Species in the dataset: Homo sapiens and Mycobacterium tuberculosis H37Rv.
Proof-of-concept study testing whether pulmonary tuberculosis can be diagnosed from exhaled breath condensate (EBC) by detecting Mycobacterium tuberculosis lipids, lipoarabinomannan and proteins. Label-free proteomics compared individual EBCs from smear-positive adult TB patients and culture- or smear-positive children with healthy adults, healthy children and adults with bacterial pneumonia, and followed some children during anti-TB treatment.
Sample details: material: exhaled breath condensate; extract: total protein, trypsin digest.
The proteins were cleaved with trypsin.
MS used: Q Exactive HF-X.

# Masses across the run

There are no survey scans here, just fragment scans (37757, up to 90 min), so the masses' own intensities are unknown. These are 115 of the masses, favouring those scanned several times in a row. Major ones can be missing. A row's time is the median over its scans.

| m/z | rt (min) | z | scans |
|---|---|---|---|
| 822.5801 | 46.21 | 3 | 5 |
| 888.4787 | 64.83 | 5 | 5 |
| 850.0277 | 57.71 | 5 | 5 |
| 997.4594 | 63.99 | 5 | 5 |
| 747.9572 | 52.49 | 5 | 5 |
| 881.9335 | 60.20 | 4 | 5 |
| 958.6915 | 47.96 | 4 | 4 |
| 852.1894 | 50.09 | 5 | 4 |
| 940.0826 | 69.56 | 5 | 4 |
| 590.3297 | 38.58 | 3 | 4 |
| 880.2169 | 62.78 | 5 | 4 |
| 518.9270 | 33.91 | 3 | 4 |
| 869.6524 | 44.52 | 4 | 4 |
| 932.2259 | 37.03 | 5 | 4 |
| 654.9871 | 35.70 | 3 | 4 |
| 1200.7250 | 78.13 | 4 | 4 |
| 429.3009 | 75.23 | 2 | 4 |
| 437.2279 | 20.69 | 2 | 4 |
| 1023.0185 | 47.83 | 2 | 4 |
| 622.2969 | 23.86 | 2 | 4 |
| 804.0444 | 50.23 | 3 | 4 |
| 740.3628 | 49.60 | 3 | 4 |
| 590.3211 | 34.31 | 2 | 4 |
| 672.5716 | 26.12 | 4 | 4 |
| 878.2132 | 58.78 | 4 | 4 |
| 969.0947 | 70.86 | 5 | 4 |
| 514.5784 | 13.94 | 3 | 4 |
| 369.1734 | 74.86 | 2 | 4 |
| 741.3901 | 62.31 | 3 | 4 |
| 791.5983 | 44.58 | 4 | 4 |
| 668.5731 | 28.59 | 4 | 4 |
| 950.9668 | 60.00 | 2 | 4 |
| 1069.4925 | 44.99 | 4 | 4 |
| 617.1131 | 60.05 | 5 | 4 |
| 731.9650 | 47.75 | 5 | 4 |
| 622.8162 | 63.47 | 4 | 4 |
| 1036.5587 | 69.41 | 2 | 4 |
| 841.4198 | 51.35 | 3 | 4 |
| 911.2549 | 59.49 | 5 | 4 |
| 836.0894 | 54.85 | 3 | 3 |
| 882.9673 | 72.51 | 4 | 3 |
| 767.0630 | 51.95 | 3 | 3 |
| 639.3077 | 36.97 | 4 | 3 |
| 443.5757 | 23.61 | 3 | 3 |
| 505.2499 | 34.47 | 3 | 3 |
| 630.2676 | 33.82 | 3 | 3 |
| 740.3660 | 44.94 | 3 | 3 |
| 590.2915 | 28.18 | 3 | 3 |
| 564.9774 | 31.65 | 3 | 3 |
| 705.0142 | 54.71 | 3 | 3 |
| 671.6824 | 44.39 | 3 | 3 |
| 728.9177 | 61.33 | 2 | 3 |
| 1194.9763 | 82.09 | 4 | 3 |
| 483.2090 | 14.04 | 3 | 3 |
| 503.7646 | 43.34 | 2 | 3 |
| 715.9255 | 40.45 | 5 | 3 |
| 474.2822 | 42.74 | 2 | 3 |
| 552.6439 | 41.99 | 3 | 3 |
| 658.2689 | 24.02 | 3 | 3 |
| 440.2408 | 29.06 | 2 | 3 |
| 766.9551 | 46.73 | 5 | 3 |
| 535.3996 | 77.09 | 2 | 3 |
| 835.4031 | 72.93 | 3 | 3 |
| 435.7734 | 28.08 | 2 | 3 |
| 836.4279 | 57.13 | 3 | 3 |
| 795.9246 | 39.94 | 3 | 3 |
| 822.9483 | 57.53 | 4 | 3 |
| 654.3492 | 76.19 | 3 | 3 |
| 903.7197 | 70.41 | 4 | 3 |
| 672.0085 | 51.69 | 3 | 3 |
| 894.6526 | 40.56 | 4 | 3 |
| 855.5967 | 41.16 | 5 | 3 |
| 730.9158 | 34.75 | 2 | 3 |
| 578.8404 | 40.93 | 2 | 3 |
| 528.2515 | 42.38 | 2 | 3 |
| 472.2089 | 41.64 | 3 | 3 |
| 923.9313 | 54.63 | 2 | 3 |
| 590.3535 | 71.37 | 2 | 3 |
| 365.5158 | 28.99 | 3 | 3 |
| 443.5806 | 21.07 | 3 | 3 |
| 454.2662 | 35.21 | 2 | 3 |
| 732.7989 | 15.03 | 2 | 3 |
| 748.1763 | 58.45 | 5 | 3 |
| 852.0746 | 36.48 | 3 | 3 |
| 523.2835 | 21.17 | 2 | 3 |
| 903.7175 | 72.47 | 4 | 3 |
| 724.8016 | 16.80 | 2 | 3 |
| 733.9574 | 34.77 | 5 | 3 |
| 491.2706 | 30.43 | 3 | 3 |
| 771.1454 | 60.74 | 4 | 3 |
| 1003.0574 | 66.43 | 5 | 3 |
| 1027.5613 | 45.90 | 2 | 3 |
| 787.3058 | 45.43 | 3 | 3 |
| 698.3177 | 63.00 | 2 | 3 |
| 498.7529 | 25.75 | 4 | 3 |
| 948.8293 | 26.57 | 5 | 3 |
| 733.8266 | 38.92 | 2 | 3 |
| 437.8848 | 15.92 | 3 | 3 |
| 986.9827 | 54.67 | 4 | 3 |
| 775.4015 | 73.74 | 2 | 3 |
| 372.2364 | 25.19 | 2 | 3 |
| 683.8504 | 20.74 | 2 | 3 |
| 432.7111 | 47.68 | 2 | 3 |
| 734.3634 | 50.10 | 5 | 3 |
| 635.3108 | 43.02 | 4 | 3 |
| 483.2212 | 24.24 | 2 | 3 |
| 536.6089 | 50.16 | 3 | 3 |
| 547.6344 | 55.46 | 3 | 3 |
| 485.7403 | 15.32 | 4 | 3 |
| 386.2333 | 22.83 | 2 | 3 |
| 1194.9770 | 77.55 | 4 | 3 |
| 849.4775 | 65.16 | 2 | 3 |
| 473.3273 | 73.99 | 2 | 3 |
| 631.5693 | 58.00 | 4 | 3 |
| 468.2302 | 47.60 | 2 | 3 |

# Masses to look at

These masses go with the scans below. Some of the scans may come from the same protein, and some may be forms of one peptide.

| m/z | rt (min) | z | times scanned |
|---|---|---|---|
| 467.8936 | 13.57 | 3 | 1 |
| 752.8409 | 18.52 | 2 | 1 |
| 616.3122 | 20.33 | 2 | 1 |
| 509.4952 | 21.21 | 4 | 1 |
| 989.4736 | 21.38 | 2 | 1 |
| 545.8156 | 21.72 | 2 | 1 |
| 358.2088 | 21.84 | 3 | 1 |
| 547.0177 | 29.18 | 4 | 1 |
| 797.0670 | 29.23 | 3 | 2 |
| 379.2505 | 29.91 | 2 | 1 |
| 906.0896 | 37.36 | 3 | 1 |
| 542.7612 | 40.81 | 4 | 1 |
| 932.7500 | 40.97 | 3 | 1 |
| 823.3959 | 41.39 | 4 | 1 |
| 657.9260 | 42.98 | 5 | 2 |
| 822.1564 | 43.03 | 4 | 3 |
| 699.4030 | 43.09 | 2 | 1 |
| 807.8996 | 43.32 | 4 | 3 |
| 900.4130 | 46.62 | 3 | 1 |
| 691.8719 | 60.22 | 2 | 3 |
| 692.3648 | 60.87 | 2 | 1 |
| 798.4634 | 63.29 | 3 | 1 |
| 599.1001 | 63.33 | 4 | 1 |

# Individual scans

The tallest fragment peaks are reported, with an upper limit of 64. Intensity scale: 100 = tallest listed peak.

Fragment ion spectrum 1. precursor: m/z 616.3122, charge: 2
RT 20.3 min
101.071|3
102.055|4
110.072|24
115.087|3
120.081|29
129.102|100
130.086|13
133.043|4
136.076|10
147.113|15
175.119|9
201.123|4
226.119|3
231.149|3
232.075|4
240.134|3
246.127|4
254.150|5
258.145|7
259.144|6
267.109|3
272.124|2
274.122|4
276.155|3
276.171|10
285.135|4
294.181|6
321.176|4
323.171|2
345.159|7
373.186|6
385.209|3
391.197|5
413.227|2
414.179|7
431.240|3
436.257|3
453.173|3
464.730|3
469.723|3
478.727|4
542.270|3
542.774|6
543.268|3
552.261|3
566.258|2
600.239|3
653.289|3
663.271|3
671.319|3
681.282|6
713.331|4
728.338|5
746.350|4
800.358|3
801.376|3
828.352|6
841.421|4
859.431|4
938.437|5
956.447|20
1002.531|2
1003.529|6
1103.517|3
Fragment ions: y1-18 (129.102) | imm. F (120.081) | imm. H (110.072) | y8 (956.447) | y1 (147.113) | y1-17 (130.086) | b2 (276.171) | b3-18 (373.186) | y2 (294.181) | y9^2+ (542.774) | b2-17 (259.144) | b8 (938.437) | y6 (728.338) | b3 (391.197) | y7 (841.421) | y8^2+ (478.727) | imm. E (102.055) | y3 (431.240) | y4 (542.270) | y5 (671.319) | b7 (801.376) | b8^2+ (469.723) | y3-18 (413.227)
Best candidate: FKDLGEE(-h2o)HFK (medium) / FKDLGE(-h2o)EHFK (very low)

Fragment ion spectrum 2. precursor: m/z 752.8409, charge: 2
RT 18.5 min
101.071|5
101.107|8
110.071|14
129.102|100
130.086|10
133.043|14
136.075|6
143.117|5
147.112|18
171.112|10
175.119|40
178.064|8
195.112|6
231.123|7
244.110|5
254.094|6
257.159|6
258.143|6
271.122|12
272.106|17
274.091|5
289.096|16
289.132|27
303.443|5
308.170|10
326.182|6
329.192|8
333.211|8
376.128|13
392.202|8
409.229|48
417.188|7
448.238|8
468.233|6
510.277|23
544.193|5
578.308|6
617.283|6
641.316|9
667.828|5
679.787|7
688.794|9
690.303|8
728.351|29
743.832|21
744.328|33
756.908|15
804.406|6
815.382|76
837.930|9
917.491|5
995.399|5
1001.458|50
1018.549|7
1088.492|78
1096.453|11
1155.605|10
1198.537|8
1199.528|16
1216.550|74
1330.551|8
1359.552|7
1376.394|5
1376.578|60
Fragment ions: y9 (1088.492) | y7 (815.382) | y10 (1216.550) | y11 (1376.578) | y8 (1001.458) | y3 (409.229) | y1 (175.119) | precursor-17^2+ (744.328) | y6 (728.351) | b2 (289.132) | y4 (510.277) | precursor-18^2+ (743.832) | b2-17 (272.106) | y10-17 (1199.528) | C(cam)Q internal (289.096) | imm. C(cam) (133.043) | imm. H (110.071) | C(cam)QS internal (376.128) | b2-18 (271.122) | b9 (1096.453) | y5 (641.316) | y11^2+ (688.794) | b5 (690.303) | a1 (101.107) | y3-17 (392.202) | b11 (1330.551) | y10-18 (1198.537) | b3 (417.188) | y11-18^2+ (679.787) | y11-17 (1359.552) | imm. Q (101.071) | b8 (995.399)
Best candidate: KC(cam)QSWSSMTPHR (high)

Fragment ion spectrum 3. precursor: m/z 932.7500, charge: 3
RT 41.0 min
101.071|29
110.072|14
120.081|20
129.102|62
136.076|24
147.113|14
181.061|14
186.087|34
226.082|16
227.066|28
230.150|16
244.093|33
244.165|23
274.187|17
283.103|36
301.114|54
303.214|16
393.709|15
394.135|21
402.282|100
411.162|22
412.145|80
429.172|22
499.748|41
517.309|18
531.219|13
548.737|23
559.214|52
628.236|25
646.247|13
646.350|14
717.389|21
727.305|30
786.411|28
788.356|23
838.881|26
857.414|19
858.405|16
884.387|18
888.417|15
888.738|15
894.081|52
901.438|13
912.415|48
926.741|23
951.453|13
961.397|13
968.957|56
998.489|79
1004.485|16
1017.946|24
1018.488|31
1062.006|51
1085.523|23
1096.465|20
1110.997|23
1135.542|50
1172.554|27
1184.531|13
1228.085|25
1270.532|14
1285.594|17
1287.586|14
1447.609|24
Fragment ions: y3 (402.282) | b4-17 (412.145) | y9-98 (998.489) | y1-18 (129.102) | y17-98^2+ (968.957) | b3 (301.114) | b5-17 (559.214) | y19-98^2+ (1062.006) | y20-98^2+ (1135.542) | y16-98^2+ (912.415) | y9-98^2+ (499.748) | b3-18 (283.103) | GQ internal (186.087) | b2 (244.093) | y18-98^2+ (1018.488) | a1 (101.071) | y7-98 (786.411) | b2-17 (227.066) | y11-98 (1172.554) | y15-98^2+ (838.881) | y22-98^2+ (1228.085) | y13-98 (1447.609) | y17^2+ (1017.946) | y14-98^2+ (788.356) | y9^2+ (548.737) | precursor-18^3+ (926.741) | y19^2+ (1110.997) | y10-98 (1085.523) | b4-18 (411.162) | b4 (429.172) | y6 (717.389) | imm. F (120.081) | y9 (1096.465) | b8-18 (857.414) | y4 (517.309) | y7 (884.387) | y23-98^2+ (1285.594) | b9-18 (1004.485) | y2 (303.214) | b2-18 (226.082) | TK internal (230.150) | b8-17 (858.405) | y7-98^2+ (393.709) | y12-98 (1287.586) | y5 (646.350) | y1 (147.113) | y11 (1270.532) | y16^2+ (961.397) | y20^2+ (1184.531) | y8-98 (901.438) | b6-17 (646.247)
Best candidate: QDGQFSVLFTKC(cam)DSSPDS(ph)AEDVRK (high)

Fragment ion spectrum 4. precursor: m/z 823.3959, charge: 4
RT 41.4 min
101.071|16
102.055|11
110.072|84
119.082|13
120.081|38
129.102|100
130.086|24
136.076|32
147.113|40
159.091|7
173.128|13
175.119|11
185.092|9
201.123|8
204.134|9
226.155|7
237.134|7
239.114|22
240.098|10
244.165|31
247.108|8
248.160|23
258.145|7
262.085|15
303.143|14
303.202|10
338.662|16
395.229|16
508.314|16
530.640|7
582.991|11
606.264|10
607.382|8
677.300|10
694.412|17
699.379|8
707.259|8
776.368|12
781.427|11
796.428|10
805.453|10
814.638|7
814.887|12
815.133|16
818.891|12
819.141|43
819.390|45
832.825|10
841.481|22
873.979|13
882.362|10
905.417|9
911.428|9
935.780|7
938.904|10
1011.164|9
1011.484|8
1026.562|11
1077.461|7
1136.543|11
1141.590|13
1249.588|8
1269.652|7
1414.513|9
Fragment ions: y1-18 (129.102) | imm. H (110.072) | precursor-17^4+ iso1 (819.390) | precursor-17^4+ (819.141) | y1 (147.113) | imm. F (120.081) | y1-17 (130.086) | y2 (248.160) | y7 (841.481) | b2-18 (239.114) | y6 (694.412) | y3 (395.229) | a1 (101.071) | y4 (508.314) | b6-18^2+ (338.662) | b5-18^2+ (303.143) | y10 (1141.590) | y15^2+ (873.979) | b7-17 (776.368) | precursor-18^4+ (818.891) | y9 (1026.562) | y15^3+ (582.991) | imm. E (102.055) | b6-17 (677.300) | b16-17^2+ (938.904) | b14-17^2+ (832.825) | b2-17 (240.098) | b5-17 (606.264) | b15-17^2+ (882.362) | y14^2+ (805.453) | b8-17 (905.417) | b12-17 (1414.513) | b12-18^2+ (707.259) | y5 (607.382) | y12^2+ (699.379) | y21^2+ (1249.588) | b10-17 (1077.461) | y11 (1269.652) | HV internal (237.134) | y24^3+ (935.780)
Best candidate: QQTQHAVEGDC(cys)DIHVLKQDGQFSVLFTK (fairly high)

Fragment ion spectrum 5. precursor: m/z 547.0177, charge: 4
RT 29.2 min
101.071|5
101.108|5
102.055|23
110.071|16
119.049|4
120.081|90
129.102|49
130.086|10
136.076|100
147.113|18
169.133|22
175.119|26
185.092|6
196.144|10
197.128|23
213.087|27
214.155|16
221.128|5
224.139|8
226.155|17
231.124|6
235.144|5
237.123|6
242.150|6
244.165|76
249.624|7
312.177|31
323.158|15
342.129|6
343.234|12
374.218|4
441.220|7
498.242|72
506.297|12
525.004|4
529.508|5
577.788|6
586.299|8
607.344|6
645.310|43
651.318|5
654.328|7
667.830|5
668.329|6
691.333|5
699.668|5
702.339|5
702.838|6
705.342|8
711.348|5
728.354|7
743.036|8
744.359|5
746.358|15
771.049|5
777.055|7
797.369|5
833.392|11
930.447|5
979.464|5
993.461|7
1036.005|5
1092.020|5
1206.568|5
Fragment ions: imm. Y (136.076) | imm. F (120.081) | y4 (498.242) | y5 (645.310) | y2 (312.177) | y1 (175.119) | imm. E (102.055) | a2 (214.155) | imm. H (110.071) | y5^2+ (323.158) | y6 (746.358) | y7 (833.392) | b10-18^2+ (586.299) | b2-18 (224.139) | y6-18 (728.354) | y3 (441.220) | y4^2+ (249.624) | b2 (242.150) | b11-18^2+ iso1 (668.329) | b12-18^2+ (711.348) | a1 (101.071) | imm. K (101.108) | b11-18^2+ (667.830)
Best candidate: QLLYKHFDGSYSTFGEHR (fairly high)

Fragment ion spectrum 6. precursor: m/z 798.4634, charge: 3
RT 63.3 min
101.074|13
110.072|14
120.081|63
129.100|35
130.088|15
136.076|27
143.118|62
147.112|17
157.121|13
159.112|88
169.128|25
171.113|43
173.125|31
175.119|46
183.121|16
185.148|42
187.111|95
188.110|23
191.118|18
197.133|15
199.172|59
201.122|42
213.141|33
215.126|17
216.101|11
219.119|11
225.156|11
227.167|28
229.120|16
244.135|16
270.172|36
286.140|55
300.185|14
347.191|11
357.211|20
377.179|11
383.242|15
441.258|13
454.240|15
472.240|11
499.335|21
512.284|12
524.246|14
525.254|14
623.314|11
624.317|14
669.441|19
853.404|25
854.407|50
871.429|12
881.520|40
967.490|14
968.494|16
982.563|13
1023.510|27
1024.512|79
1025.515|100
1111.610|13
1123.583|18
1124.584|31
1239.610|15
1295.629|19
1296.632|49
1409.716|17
Fragment ions: imm. F (120.081) | y1 (175.119) | y8 (881.520) | y4 (499.335) | y6 (669.441) | y10 (1111.610) | y9 (982.563)
Best candidate: LLPVGQTVFITIETPDGIPVKR (fairly high)
Probably mixed in: SVLGDVGITEVFSDR (2+), giving b4 (357.211) | y3 (377.179) | b5 (472.240) | y4 (524.246) | y5 (623.314) | y7 (853.404) | y9 (1023.510)

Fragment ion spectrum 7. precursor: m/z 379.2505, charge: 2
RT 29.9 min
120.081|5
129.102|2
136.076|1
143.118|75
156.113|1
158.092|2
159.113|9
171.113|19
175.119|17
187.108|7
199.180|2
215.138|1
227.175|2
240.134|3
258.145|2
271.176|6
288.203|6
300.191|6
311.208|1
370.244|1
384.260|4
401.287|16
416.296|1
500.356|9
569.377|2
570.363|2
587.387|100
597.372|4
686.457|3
Fragment ions: y5 (587.387) | a2 (143.118) | b2 (171.113) | y1 (175.119) | y3 (401.287) | VS-28 internal (159.113) | y4 (500.356) | VS internal (187.108) | SVL internal (300.191) | y2-17 (271.176) | y2 (288.203) | y3-17 (384.260) | b3-18 (240.134) | y6 (686.457) | LL-28 internal (199.180) | y5-18 (569.377) | b3 (258.145) | LL internal (227.175) | y1-17 (158.092) | y5-17 (570.363) | precursor-18^2+ (370.244)
Best candidate: AVSVLLR (medium) / AVSVILR (very low)

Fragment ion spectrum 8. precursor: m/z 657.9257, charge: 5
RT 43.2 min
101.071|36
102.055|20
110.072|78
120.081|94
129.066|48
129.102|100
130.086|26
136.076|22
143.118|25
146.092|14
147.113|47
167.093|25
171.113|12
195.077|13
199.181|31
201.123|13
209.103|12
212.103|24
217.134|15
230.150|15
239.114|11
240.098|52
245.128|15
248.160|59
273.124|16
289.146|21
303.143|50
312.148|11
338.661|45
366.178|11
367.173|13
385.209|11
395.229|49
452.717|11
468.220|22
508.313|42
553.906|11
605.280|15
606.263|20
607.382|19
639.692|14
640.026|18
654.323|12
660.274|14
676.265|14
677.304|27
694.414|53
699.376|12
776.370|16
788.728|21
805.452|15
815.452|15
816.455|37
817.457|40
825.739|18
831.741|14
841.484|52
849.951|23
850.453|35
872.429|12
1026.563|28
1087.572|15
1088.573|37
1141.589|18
Fragment ions: y1-18 (129.102) | imm. F (120.081) | imm. H (110.072) | y2 (248.160) | y6 (694.414) | b2-17 (240.098) | y7 (841.484) | b5-18^2+ (303.143) | y3 (395.229) | y1 (147.113) | b6-18^2+ (338.661) | y4 (508.313) | a1 (101.071) | y9 (1026.563) | b6-17 (677.304) | y1-17 (130.086) | AV-28 internal (143.118) | b4-18 (468.220) | y20^3+ (788.728) | b5-17 (606.263) | imm. E (102.055) | y5 (607.382) | y16^3+ iso1 (640.026) | y10 (1141.589) | b7-17 (776.370) | y2-18 (230.150) | y14^2+ (805.452) | b5-18 (605.280) | b12-18^2+ (676.265) | y16^3+ (639.692) | y21^3+ (831.741) | TQH internal (367.173) | precursor-18^5+ (654.323) | y12^2+ (699.376) | AV internal (171.113) | HA internal (209.103) | b8-18^2+ (452.717) | b2-18 (239.114) | b5^2+ (312.148)
Best candidate: QQTQHAVEGDC(cam)DIH(cam)VLKQDGQFSVLFTK (low) / QQTQHAVE(cam)GDC(cam)DIHVLKQDGQFSVLFTK (very low) / QQTQHAVEGD(cam)C(cam)DIHVLKQDGQFSVLFTK (very low) / QQTQHAVEGDC(cam)D(cam)IHVLKQDGQFSVLFTK (very low)

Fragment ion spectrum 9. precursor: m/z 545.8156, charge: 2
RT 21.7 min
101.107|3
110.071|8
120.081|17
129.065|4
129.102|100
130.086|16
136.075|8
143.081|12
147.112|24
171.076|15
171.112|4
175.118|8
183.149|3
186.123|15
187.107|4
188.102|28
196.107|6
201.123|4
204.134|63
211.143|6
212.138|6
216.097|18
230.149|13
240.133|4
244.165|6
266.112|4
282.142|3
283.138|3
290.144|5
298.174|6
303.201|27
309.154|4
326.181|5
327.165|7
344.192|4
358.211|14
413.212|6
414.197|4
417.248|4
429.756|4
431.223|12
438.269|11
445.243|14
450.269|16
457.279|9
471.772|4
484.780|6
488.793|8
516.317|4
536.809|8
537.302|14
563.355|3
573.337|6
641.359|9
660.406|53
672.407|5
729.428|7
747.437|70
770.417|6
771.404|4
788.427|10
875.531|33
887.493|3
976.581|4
Fragment ions: y1-18 (129.102) | y7 (747.437) | y2 (204.134) | y6 (660.406) | y8 (875.531) | a2 (188.102) | y3 (303.201) | y1 (147.112) | b2 (216.097) | imm. F (120.081) | y1-17 (130.086) | y4 (450.269) | y2-18 (186.123) | PLF internal (358.211) | SPLF internal (445.243) | precursor-17^2+ (537.302) | TK internal (230.149) | b4 (431.223) | y8^2+ (438.269) | b7 (788.427) | b6 (641.359) | PLFV internal (457.279) | y9^2+ (488.793) | precursor-18^2+ (536.809) | b3-17 (327.165) | y7-18 (729.428) | b4-18 (413.212) | b7-18 (770.417) | SPL internal (298.174) | TK-18 internal (212.138) | PL internal (211.143) | b3-18 (326.181) | b3 (344.192) | LFVG internal (417.248) | b7-17 (771.404) | b4-17 (414.197) | y2-17 (187.107) | y8-17^2+ (429.756) | y9 (976.581) | b8 (887.493) | y5 (563.355) | PL-28 internal (183.149) | imm. K (101.107)
Best candidate: NTKSPLFVGK (high)

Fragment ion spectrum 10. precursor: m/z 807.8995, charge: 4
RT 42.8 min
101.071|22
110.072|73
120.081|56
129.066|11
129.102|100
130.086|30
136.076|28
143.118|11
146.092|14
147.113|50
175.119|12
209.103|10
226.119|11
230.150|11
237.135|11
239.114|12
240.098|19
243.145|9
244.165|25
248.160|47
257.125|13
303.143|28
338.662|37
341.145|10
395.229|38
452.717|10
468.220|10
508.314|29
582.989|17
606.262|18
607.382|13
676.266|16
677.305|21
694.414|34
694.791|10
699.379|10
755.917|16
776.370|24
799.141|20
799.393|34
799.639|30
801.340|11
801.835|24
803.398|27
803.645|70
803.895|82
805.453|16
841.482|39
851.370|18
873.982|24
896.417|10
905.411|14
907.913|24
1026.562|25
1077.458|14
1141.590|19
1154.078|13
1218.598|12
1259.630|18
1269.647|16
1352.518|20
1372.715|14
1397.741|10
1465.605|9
Compared with scan 4, the neutral mass is about 61.99 Da lighter. The peaks in common include scan 4's y7, y9, y10, y11, y12^2+, y14^2+, y15^2+ and y15^3+. Moved by the same mass, divided by the ion's charge: scan 4's y21^2+ to 1218.598.
Fragment ions: y1-18 (129.102) | precursor-17^4+ iso1 (803.895) | imm. H (110.072) | precursor-17^4+ (803.645) | imm. F (120.081) | y1 (147.113) | y2 (248.160) | y7 (841.482) | y3 (395.229) | b6-18^2+ (338.662) | y6 (694.414) | y1-17 (130.086) | y4 (508.314) | b5-18^2+ (303.143) | precursor-18^4+ (803.398) | y9 (1026.562) | b7-17 (776.370) | b16-17^2+ (907.913) | y15^2+ (873.982) | b14-17^2+ (801.835) | a1 (101.071) | b6-17 (677.305) | b12-17 (1352.518) | y10 (1141.590) | b2-17 (240.098) | b5-17 (606.262) | y22-17^2+ (1259.630) | b15-17^2+ (851.370) | y15^3+ (582.989) | y11 (1269.647) | y13^2+ (755.917) | y14^2+ (805.453) | b12-18^2+ (676.266) | b8-17 (905.411) | b10-17 (1077.458) | b2 (257.125) | y20^2+ (1154.078) | y5 (607.382) | y21^2+ (1218.598) | b2-18 (239.114) | b14-18^2+ (801.340) | y2-18 (230.150) | HV internal (237.135) | b3-17 (341.145) | b4-18 (468.220) | HA internal (209.103) | b8-18^2+ (452.717) | y12^2+ (699.379) | y12 (1397.741) | b13-17 (1465.605)
Best candidate: QQTQHAVEGDC(cam)DIHVLKQDGQFSVLFTK (high)

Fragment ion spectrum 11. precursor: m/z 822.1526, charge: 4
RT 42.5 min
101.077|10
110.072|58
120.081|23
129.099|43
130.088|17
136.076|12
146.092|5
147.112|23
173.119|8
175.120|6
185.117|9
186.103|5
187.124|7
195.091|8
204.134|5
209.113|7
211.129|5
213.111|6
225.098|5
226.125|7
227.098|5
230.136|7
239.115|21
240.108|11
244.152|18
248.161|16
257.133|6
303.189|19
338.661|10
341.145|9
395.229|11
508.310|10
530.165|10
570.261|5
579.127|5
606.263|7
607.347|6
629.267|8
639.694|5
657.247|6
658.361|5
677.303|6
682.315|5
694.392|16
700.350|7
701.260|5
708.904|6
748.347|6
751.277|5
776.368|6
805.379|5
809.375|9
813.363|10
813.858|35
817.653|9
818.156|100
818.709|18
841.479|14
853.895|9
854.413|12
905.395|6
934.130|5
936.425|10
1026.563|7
Fragment ions: imm. H (110.072) | y1 (147.112) | imm. F (120.081) | b2-18 (239.115) | y1-17 (130.088) | y2 (248.161) | y7 (841.479) | y3 (395.229) | y4 (508.310) | b6-18^2+ (338.661) | b3-17 (341.145) | precursor-18^4+ (817.653) | y9 (1026.563) | b5-17 (606.263) | b7-17 (776.368) | b6-17 (677.303) | y24^3+ (934.130) | y16^3+ (639.694)
Best candidate: QQTQHAVEGDC(cam)DIHVLK(cam)QDGQFSVLFTK (very low) / QQTQHAVEGDC(cam)DIH(cam)VLKQDGQFSVLFTK (very low)

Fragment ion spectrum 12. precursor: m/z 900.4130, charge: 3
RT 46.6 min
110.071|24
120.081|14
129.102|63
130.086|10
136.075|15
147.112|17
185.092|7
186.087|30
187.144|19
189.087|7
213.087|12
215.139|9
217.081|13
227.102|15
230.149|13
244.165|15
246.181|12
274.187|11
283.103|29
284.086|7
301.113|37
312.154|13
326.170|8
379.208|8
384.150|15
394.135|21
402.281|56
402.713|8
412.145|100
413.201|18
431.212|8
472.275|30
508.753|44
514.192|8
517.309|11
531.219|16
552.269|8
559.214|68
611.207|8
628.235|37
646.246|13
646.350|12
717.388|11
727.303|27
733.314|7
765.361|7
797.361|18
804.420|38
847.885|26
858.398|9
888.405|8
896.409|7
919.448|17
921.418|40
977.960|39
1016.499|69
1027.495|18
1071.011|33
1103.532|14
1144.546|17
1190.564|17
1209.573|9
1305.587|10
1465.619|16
Relative to scan 3, this peptide measures about 97.01 Da lighter. Shared peaks include scan 3's y1, y3, y4, y5 and y6.
Fragment ions: b4 (412.145) | y9 (1016.499) | b5 (559.214) | y1-18 (129.102) | y3 (402.281) | y9^2+ (508.753) | y16^2+ (921.418) | y17^2+ (977.960) | y7 (804.420) | DGQ internal (301.113) | b6-18 (628.235) | y19^2+ (1071.011) | GQ internal (186.087) | b7-18 (727.303) | y15^2+ (847.885) | b4-18 (394.135) | y14^2+ (797.361) | y18^2+ (1027.495) | y11 (1190.564) | y8 (919.448) | y1 (147.112) | y20^2+ (1144.546) | y13 (1465.619) | a5 (531.219) | a4 (384.150) | imm. F (120.081) | y10 (1103.532) | b6 (646.246) | TK internal (230.149) | y5 (646.350) | PD internal (213.087) | y6 (717.388) | y4 (517.309) | y1-17 (130.086) | y12 (1305.587) | b8 (858.398) | y7^2+ (402.713) | y10^2+ (552.269) | y13^2+ (733.314) | SP internal (185.092) | b3 (284.086)
Best candidate: (pyro)-QDGQFSVLFTKC(cam)DSSPDSAEDVRK (high)

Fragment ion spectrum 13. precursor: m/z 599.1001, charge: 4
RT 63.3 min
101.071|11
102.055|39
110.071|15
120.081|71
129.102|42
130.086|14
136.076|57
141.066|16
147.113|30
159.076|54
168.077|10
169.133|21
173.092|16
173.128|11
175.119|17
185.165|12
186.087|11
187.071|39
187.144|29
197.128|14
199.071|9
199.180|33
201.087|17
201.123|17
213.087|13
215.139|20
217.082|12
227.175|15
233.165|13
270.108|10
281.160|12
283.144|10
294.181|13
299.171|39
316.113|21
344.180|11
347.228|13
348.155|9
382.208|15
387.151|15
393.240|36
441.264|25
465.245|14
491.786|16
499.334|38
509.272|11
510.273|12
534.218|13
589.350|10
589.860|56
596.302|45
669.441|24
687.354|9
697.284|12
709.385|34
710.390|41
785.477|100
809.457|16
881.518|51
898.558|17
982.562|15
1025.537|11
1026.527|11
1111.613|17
Same neutral mass as scan 6, in a different charge state and at about the same time. Shared peaks include that scan's y1, y4, y6, y8, y9 and y10.
Fragment ions: imm. F (120.081) | y8 (881.518) | imm. E (102.055) | y4 (499.334) | a2 (199.180) | y8^2+ (441.264) | y6 (669.441) | y10 (1111.613) | y1 (175.119) | y9^2+ (491.786) | PVGQ internal (382.208) | y9 (982.562) | b2 (227.175) | TIE internal (344.180) | imm. Q (101.071) | PDG internal (270.108)
Best candidate: LLPVGQTVFITIETPDGIPVKR (fairly high)

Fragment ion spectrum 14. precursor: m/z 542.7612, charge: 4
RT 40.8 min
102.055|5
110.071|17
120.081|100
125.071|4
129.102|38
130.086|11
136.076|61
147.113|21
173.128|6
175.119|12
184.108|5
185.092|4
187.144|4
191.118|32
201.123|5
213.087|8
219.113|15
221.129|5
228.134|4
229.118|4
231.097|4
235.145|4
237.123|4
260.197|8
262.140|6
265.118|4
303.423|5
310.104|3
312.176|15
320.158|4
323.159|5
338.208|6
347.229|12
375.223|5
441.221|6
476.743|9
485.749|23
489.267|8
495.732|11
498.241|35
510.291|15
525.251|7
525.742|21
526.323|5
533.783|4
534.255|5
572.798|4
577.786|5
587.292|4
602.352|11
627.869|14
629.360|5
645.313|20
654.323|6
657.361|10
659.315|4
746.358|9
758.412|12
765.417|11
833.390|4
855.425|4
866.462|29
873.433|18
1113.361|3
Compared with scan 5, the neutral mass is about 17.03 Da lighter. The peaks in common include scan 5's y1, y2, y3, y4, y5, y5^2+, y6 and y7.
Fragment ions: imm. F (120.081) | imm. Y (136.076) | y4 (498.241) | y5 (645.313) | imm. H (110.071) | y2 (312.176) | y1 (175.119) | y6 (746.358) | b3 (338.208) | y3 (441.221) | b10-18^2+ (577.786) | imm. E (102.055) | b5 (629.360) | y5^2+ (323.159) | b11-18^2+ (659.315) | y7 (833.390)
Best candidate: (pyro)-QLLYKHFDGSYSTFGEHR (high)

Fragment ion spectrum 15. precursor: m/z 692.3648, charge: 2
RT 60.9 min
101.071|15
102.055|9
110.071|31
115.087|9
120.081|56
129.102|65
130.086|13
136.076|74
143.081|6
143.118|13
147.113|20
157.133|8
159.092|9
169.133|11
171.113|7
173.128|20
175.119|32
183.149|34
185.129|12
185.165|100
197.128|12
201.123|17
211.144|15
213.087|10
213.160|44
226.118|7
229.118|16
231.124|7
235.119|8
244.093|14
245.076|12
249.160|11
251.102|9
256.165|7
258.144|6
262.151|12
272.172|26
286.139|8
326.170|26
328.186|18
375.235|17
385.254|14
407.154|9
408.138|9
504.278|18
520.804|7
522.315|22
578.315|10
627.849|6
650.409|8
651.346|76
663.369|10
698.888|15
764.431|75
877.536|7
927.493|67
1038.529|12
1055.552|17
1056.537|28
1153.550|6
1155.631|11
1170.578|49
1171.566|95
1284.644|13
Fragment ions: a2 (185.165) | y9 (1171.566) | y5 (651.346) | y6 (764.431) | imm. Y (136.076) | y7 (927.493) | imm. F (120.081) | b2 (213.160) | y1 (175.119) | y8 (1056.537) | LS-28 internal (173.128) | b3 (328.186) | y4 (504.278) | LS internal (201.123) | y3 (375.235) | LD internal (229.118) | y10 (1284.644) | y8-18 (1038.529) | y2 (262.151) | DQ(deam) internal (245.076) | imm. E (102.055) | DQ(deam)Y internal (408.138) | y9-18 (1153.550)
Best candidate: VLDQ(deam)YIFELSR (low) / VLDQYIFELSR via the M+1 peak (low)

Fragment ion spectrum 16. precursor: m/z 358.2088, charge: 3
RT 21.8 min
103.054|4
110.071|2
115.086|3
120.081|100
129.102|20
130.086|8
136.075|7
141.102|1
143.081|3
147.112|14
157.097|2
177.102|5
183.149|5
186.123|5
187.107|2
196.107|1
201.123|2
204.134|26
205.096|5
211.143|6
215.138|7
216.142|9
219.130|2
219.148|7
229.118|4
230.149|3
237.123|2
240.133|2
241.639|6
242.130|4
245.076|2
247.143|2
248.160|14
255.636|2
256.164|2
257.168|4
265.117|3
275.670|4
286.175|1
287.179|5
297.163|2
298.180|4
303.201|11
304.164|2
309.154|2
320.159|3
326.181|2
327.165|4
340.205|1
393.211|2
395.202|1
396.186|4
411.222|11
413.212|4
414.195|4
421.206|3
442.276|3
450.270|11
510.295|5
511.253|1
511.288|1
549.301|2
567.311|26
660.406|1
Fragment ions: imm. F (120.081) | y2 (204.134) | y1-18 (129.102) | y1 (147.112) | y4 (450.270) | y3 (303.201) | y1-17 (130.086) | FV-28 internal (219.148) | PL internal (211.143) | PL-28 internal (183.149) | y2-18 (186.123) | b4-17 (396.186) | b4 (413.212) | b5^2+ (255.636) | y2-17 (187.107) | FV internal (247.143) | VG internal (157.097) | b3 (326.181) | FVG internal (304.164) | b3-17 (309.154) | b4-18 (395.202) | y6 (660.406) | y3-17 (286.175)
Best candidate: NT(-h2o)KSPLFVGK (low) / NTKS(-h2o)PLFVGK (low)

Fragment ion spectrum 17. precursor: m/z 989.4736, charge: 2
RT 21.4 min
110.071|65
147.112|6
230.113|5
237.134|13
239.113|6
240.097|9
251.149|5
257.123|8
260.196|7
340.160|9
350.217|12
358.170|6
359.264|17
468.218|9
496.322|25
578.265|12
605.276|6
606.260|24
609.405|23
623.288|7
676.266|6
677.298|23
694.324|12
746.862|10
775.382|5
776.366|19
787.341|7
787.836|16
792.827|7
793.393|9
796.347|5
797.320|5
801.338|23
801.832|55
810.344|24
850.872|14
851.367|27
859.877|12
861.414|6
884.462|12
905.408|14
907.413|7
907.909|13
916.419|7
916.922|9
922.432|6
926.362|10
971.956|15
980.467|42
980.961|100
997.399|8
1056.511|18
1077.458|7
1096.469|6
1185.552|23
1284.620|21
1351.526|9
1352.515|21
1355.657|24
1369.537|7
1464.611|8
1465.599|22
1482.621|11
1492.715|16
Fragment ions: precursor-17^2+ (980.961) | imm. H (110.071) | b14-17^2+ (801.832) | precursor-18^2+ (980.467) | b15-17^2+ (851.367) | y4 (496.322) | b14^2+ (810.344) | b5-17 (606.260) | y12 (1355.657) | y10 (1185.552) | b6-17 (677.298) | b14-18^2+ (801.338) | y5 (609.405) | b13-17 (1465.599) | y11 (1284.620) | b12-17 (1352.515) | b7-17 (776.366) | y9 (1056.511) | y3 (359.264) | y13 (1492.715) | b8-17 (905.408) | b15-18^2+ (850.872) | b16-17^2+ (907.909) | HV internal (237.134) | IHV internal (350.217) | b6 (694.324) | b15^2+ (859.877) | y7 (884.462) | b13 (1482.621) | y13^2+ (746.862) | b2-17 (240.097) | b4-18 (468.218) | b12-18 (1351.526) | y16-17^2+ (916.922) | b7 (793.393) | b3-18 (340.160) | b13-18 (1464.611) | b2 (257.123) | b5 (623.288) | b10-17 (1077.458) | y2 (260.196) | b16^2+ (916.419) | b16-18^2+ (907.413) | b12 (1369.537) | y1 (147.112) | b5-18 (605.276) | y15^2+ (861.414) | b8 (922.432) | b2-18 (239.113) | b12-18^2+ (676.266) | b3 (358.170) | b7-18 (775.382) | IH internal (251.149) | QT internal (230.113)
Best candidate: QQTQHAVEGDC(cam)DIHVLK (high)

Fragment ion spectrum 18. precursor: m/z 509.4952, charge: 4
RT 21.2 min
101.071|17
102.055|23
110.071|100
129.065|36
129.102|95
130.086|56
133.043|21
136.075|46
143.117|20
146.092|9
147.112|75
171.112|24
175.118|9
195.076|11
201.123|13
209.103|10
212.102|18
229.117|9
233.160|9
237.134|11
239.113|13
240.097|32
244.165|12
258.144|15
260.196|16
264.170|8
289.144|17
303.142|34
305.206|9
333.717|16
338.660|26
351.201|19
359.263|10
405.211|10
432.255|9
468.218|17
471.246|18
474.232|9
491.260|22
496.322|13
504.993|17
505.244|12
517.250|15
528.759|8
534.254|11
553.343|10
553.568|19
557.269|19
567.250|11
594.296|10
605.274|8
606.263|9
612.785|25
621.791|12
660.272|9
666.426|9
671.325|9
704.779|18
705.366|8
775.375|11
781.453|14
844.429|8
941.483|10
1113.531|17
Relative to scan 17, this peptide measures about 57.02 Da heavier. Recurring here: scan 17's y1, y2 and y3. Moved by the same mass, divided by the ion's charge: scan 17's y4 to 553.343, y5 to 666.426, y7 to 941.483, y9 to 1113.531, y13^2+ to 775.375.
Fragment ions: imm. H (110.071) | y1-18 (129.102) | y1 (147.112) | y1-17 (130.086) | b5-18^2+ (303.142) | b2-17 (240.097) | b6-18^2+ (338.660) | y10-18^2+ (612.785) | AV internal (171.112) | imm. E (102.055) | imm. C(cam) (133.043) | AV-28 internal (143.117) | y9^2+ (557.269) | y7^2+ (471.246) | a1 (101.071) | b4-18 (468.218) | precursor-18^4+ (504.993) | y9 (1113.531) | y5^2+ (333.717) | y2 (260.196) | y13^3+ (517.250) | y6 (781.453) | VE-28 internal (201.123) | b2-18 (239.113) | y10^2+ (621.791) | precursor-18^4+ iso1 (505.244) | y13^2+ (775.375) | y7 (941.483) | HA internal (209.103) | y3 (359.263) | y4 (553.343) | b5-17 (606.263) | VE internal (229.117) | y5 (666.426) | y11^2+ (671.325) | y8^2+ (528.759) | b5-18 (605.274)
Best candidate: QQTQHAVEGDC(cam)DIH(cam)VLK (medium)

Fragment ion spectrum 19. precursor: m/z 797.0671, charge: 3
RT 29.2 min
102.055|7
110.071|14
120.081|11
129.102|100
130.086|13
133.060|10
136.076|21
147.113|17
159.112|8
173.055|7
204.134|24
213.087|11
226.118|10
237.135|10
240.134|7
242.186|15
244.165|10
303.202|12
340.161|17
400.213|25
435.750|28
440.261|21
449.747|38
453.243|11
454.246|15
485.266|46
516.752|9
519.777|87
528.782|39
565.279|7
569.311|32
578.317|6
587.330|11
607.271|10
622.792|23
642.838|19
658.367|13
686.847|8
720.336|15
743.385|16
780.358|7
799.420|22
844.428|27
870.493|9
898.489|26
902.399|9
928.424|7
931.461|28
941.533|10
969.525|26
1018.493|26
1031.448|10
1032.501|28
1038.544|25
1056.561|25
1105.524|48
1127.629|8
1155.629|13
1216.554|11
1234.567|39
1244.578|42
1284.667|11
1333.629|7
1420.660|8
Fragment ions: y1-18 (129.102) | b10-18^2+ (519.777) | y11 (1105.524) | b9^2+ (485.266) | b10^2+ (528.782) | y12 (1234.567) | b8^2+ (449.747) | b11-18^2+ (569.311) | y9 (931.461) | y8 (844.428) | y10 (1018.493) | b8 (898.489) | b9 (969.525) | b7^2+ (400.213) | b10-18 (1038.544) | b10 (1056.561) | y2 (204.134) | b7 (799.420) | y4 (440.261) | b12^2+ (642.838) | y1 (147.113) | imm. H (110.071) | y6 (658.367) | b11 (1155.629) | y1-17 (130.086) | y3 (303.202) | y12-18 (1216.554) | y5 (587.330) | b12 (1284.667) | imm. F (120.081) | a9 (941.533) | HV internal (237.135) | a8 (870.493) | a11 (1127.629) | y14 (1420.660) | y13 (1333.629) | imm. E (102.055) | b11^2+ (578.317)
Best candidate: LRHTFSGVASVESSSGEAFHVGK (high)

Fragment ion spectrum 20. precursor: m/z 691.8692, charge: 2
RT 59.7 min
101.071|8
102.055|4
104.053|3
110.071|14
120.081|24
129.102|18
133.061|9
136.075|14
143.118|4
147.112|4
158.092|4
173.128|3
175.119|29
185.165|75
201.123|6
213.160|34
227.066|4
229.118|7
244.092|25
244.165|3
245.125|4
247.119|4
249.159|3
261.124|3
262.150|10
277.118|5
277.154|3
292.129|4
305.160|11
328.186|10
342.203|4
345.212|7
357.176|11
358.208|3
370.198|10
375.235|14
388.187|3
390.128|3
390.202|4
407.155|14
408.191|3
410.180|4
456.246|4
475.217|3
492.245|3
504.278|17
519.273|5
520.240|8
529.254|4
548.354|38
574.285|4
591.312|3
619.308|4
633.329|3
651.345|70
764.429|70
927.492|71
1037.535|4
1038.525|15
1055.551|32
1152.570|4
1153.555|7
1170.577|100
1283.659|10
Fragment ions: y9 (1170.577) | a2 (185.165) | y7 (927.492) | y5 (651.345) | y6 (764.429) | b2 (213.160) | y8 (1055.551) | y1 (175.119) | DQ internal (244.092) | imm. F (120.081) | y4 (504.278) | y8-17 (1038.525) | imm. Y (136.075) | DQY internal (407.155) | y3 (375.235) | LDQ internal (357.176) | y2 (262.150) | b3 (328.186) | y10 (1283.659) | imm. Q (101.071) | LDQY internal (520.240) | LD internal (229.118) | y9-17 (1153.555) | LS internal (201.123) | FE internal (277.118) | y8-18^2+ (519.273) | IFE internal (390.202) | b5 (619.308) | y1-17 (158.092) | QY internal (292.129) | y8-18 (1037.535) | b4 (456.246) | y9-18 (1152.570) | y2-17 (245.125) | imm. E (102.055) | LS-28 internal (173.128) | YI-28 internal (249.159) | y5-18 (633.329) | YI internal (277.154) | y3-17 (358.208) | a5 (591.312)
Best candidate: VLDQYIFELSR (high)

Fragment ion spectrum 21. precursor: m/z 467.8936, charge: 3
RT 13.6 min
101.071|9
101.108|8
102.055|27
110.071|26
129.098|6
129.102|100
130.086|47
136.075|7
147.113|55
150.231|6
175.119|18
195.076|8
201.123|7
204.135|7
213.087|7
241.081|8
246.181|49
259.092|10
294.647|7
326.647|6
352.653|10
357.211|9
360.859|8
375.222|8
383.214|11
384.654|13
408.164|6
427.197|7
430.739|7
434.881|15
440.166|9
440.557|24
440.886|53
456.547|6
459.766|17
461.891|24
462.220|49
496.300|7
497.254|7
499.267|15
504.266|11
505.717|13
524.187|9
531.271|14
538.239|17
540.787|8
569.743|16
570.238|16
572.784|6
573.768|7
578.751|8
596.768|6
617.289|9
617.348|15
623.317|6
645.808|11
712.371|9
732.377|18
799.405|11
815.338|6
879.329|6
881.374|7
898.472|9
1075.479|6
Fragment ions: y1-18 (129.102) | y1 (147.113) | y2 (246.181) | precursor-17^3+ (462.220) | y1-17 (130.086) | imm. E (102.055) | imm. H (110.071) | precursor-18^3+ (461.891) | y6 (732.377) | b9-17^2+ (570.238) | b9-18^2+ (569.743) | y5 (617.348) | y8^2+ (499.267) | b6-17^2+ (384.654) | b8-17^2+ (505.717) | y4 (504.266) | EE internal (259.092) | b4-18 (524.187) | y3-18 (357.211) | a1 (101.071) | b2-17 (241.081) | y9-64^2+ (540.787) | y3 (375.222) | b9^2+ (578.751) | imm. K (101.108) | y7^2+ (430.739) | b7-17 (881.374) | y9^2+ (572.784) | b5-18^2+ (326.647)
Best candidate: QEM(ox)HKDLEEVK (high)

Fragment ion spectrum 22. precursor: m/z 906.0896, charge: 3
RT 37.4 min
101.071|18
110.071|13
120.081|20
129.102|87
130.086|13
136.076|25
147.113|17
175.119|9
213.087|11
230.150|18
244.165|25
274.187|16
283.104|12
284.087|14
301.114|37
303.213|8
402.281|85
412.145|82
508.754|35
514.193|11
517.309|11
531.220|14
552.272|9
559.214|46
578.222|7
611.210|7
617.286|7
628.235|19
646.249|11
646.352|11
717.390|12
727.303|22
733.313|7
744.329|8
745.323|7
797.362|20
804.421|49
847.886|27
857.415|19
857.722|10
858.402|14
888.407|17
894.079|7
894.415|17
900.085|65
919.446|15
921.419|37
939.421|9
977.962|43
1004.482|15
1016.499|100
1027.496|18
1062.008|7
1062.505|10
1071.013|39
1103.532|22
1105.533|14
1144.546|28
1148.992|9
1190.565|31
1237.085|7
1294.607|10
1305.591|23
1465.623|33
Compared with scan 12, this peptide measures about 17.03 Da heavier. Recurring here: that scan's y13^2+, y14^2+, y15^2+, y16^2+, y17^2+, y18^2+, y19^2+ and y20^2+. Moved by the same mass: scan 12's b3 to 301.114.
Fragment ions: y9 (1016.499) | y1-18 (129.102) | y3 (402.281) | b4-17 (412.145) | precursor-18^3+ (900.085) | y7 (804.421) | b5-17 (559.214) | y17^2+ (977.962) | y19^2+ (1071.013) | b3 (301.114) | y16^2+ (921.419) | y9^2+ (508.754) | y13 (1465.623) | y11 (1190.565) | y20^2+ (1144.546) | y15^2+ (847.886) | y12 (1305.591) | y10 (1103.532) | imm. F (120.081) | y14^2+ (797.362) | b8-18 (857.415) | a1 (101.071) | y18^2+ (1027.496) | TK internal (230.150) | y1 (147.113) | b9-18 (1004.482) | y8 (919.446) | b10-18 (1105.533) | b3-17 (284.087) | b8-17 (858.402) | y1-17 (130.086) | b3-18 (283.104) | y6 (717.390) | PD internal (213.087) | y4 (517.309) | y5 (646.352) | b6-17 (646.249) | y19-17^2+ (1062.505) | y23^2+ (1294.607) | y10^2+ (552.272) | b21-18^2+ (1148.992) | b7-18 (744.329) | y2 (303.213) | y13^2+ (733.313) | y19-18^2+ (1062.008) | y22^2+ (1237.085)
Best candidate: QDGQFSVLFTKC(cam)DSSPDSAEDVRK (high)

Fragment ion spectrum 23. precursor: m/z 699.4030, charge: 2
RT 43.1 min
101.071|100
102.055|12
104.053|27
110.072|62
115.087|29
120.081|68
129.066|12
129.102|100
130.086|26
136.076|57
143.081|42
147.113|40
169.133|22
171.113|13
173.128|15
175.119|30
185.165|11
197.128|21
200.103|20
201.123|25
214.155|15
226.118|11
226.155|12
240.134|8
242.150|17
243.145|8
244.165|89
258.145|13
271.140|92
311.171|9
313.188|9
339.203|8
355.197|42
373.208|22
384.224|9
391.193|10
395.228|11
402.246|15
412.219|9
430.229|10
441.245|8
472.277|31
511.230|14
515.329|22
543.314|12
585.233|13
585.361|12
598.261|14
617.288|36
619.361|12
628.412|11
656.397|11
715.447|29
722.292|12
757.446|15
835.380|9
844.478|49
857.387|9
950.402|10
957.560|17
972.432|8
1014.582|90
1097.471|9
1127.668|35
Fragment ions: y1-18 (129.102) | imm. Q (101.071) | b3 (271.140) | y10 (1014.582) | y2 (244.165) | y8 (844.478) | b2 (143.081) | y3-18 (355.197) | y1 (147.113) | y11 (1127.668) | y4 (472.277) | a2 (115.087) | y1-17 (130.086) | LS internal (201.123) | y3 (373.208) | AQ internal (200.103) | y9 (957.560) | QL internal (242.150) | y7 (757.446) | QL-28 internal (214.155) | LS-28 internal (173.128) | GLS internal (258.145) | y5 (585.361) | y2-18 (226.155) | y12-18^2+ (619.361) | imm. E (102.055) | y6 (656.397) | b4 (384.224) | AQL internal (313.188) | b5 (441.245) | a3 (243.145) | GLS-18 internal (240.134)
Best candidate: AAQLGLSTAIVEPK (high)
Source protein: Dihydrolipoyl dehydrogenase (lpdC, P9WHH9, Mycobacterium tuberculosis)
Probably mixed in: LGMFDLHYC(cam)DK (2+), giving b2 (171.113) | y4 (585.233) | y5 (722.292) | y6 (835.380) | y7 (950.402) | y8 (1097.471)

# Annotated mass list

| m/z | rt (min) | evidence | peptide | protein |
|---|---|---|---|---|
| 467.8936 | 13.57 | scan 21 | QEM(ox)HKDLEEVK | - |
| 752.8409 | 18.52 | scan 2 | KC(cam)QSWSSMTPHR | - |
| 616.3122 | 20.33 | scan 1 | FKDLGEE(-h2o)HFK (site uncertain) | - |
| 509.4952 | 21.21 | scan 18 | QQTQHAVEGDC(cam)DIH(cam)VLK (uncertain) | - |
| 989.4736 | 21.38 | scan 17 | QQTQHAVEGDC(cam)DIHVLK | - |
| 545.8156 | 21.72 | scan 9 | NTKSPLFVGK | - |
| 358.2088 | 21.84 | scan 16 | NT(-h2o)KSPLFVGK (site uncertain) | - |
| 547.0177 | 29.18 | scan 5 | QLLYKHFDGSYSTFGEHR | - |
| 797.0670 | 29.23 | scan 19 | LRHTFSGVASVESSSGEAFHVGK | - |
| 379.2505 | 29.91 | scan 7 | AVSVLLR (I or L uncertain) | - |
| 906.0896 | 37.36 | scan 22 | QDGQFSVLFTKC(cam)DSSPDSAEDVRK | - |
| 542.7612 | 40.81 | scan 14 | (pyro)-QLLYKHFDGSYSTFGEHR | - |
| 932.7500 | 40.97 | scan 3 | QDGQFSVLFTKC(cam)DSSPDS(ph)AEDVRK | - |
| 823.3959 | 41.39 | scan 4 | QQTQHAVEGDC(cys)DIHVLKQDGQFSVLFTK | - |
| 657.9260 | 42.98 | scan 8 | QQTQHAVEGDC(cam)DIH(cam)VLKQDGQFSVLFTK (only a guess) | - |
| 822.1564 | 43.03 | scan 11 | QQTQHAVEGDC(cam)DIHVLK(cam)QDGQFSVLFTK (only a guess) | - |
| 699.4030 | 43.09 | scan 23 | AAQLGLSTAIVEPK | lpdC |
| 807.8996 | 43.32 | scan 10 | QQTQHAVEGDC(cam)DIHVLKQDGQFSVLFTK | - |
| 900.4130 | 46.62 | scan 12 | (pyro)-QDGQFSVLFTKC(cam)DSSPDSAEDVRK | - |
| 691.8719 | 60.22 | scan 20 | VLDQYIFELSR | - |
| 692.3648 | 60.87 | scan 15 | VLDQ(deam)YIFELSR (uncertain) | - |
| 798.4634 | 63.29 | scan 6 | LLPVGQTVFITIETPDGIPVKR | - |
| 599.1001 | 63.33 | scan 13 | LLPVGQTVFITIETPDGIPVKR | - |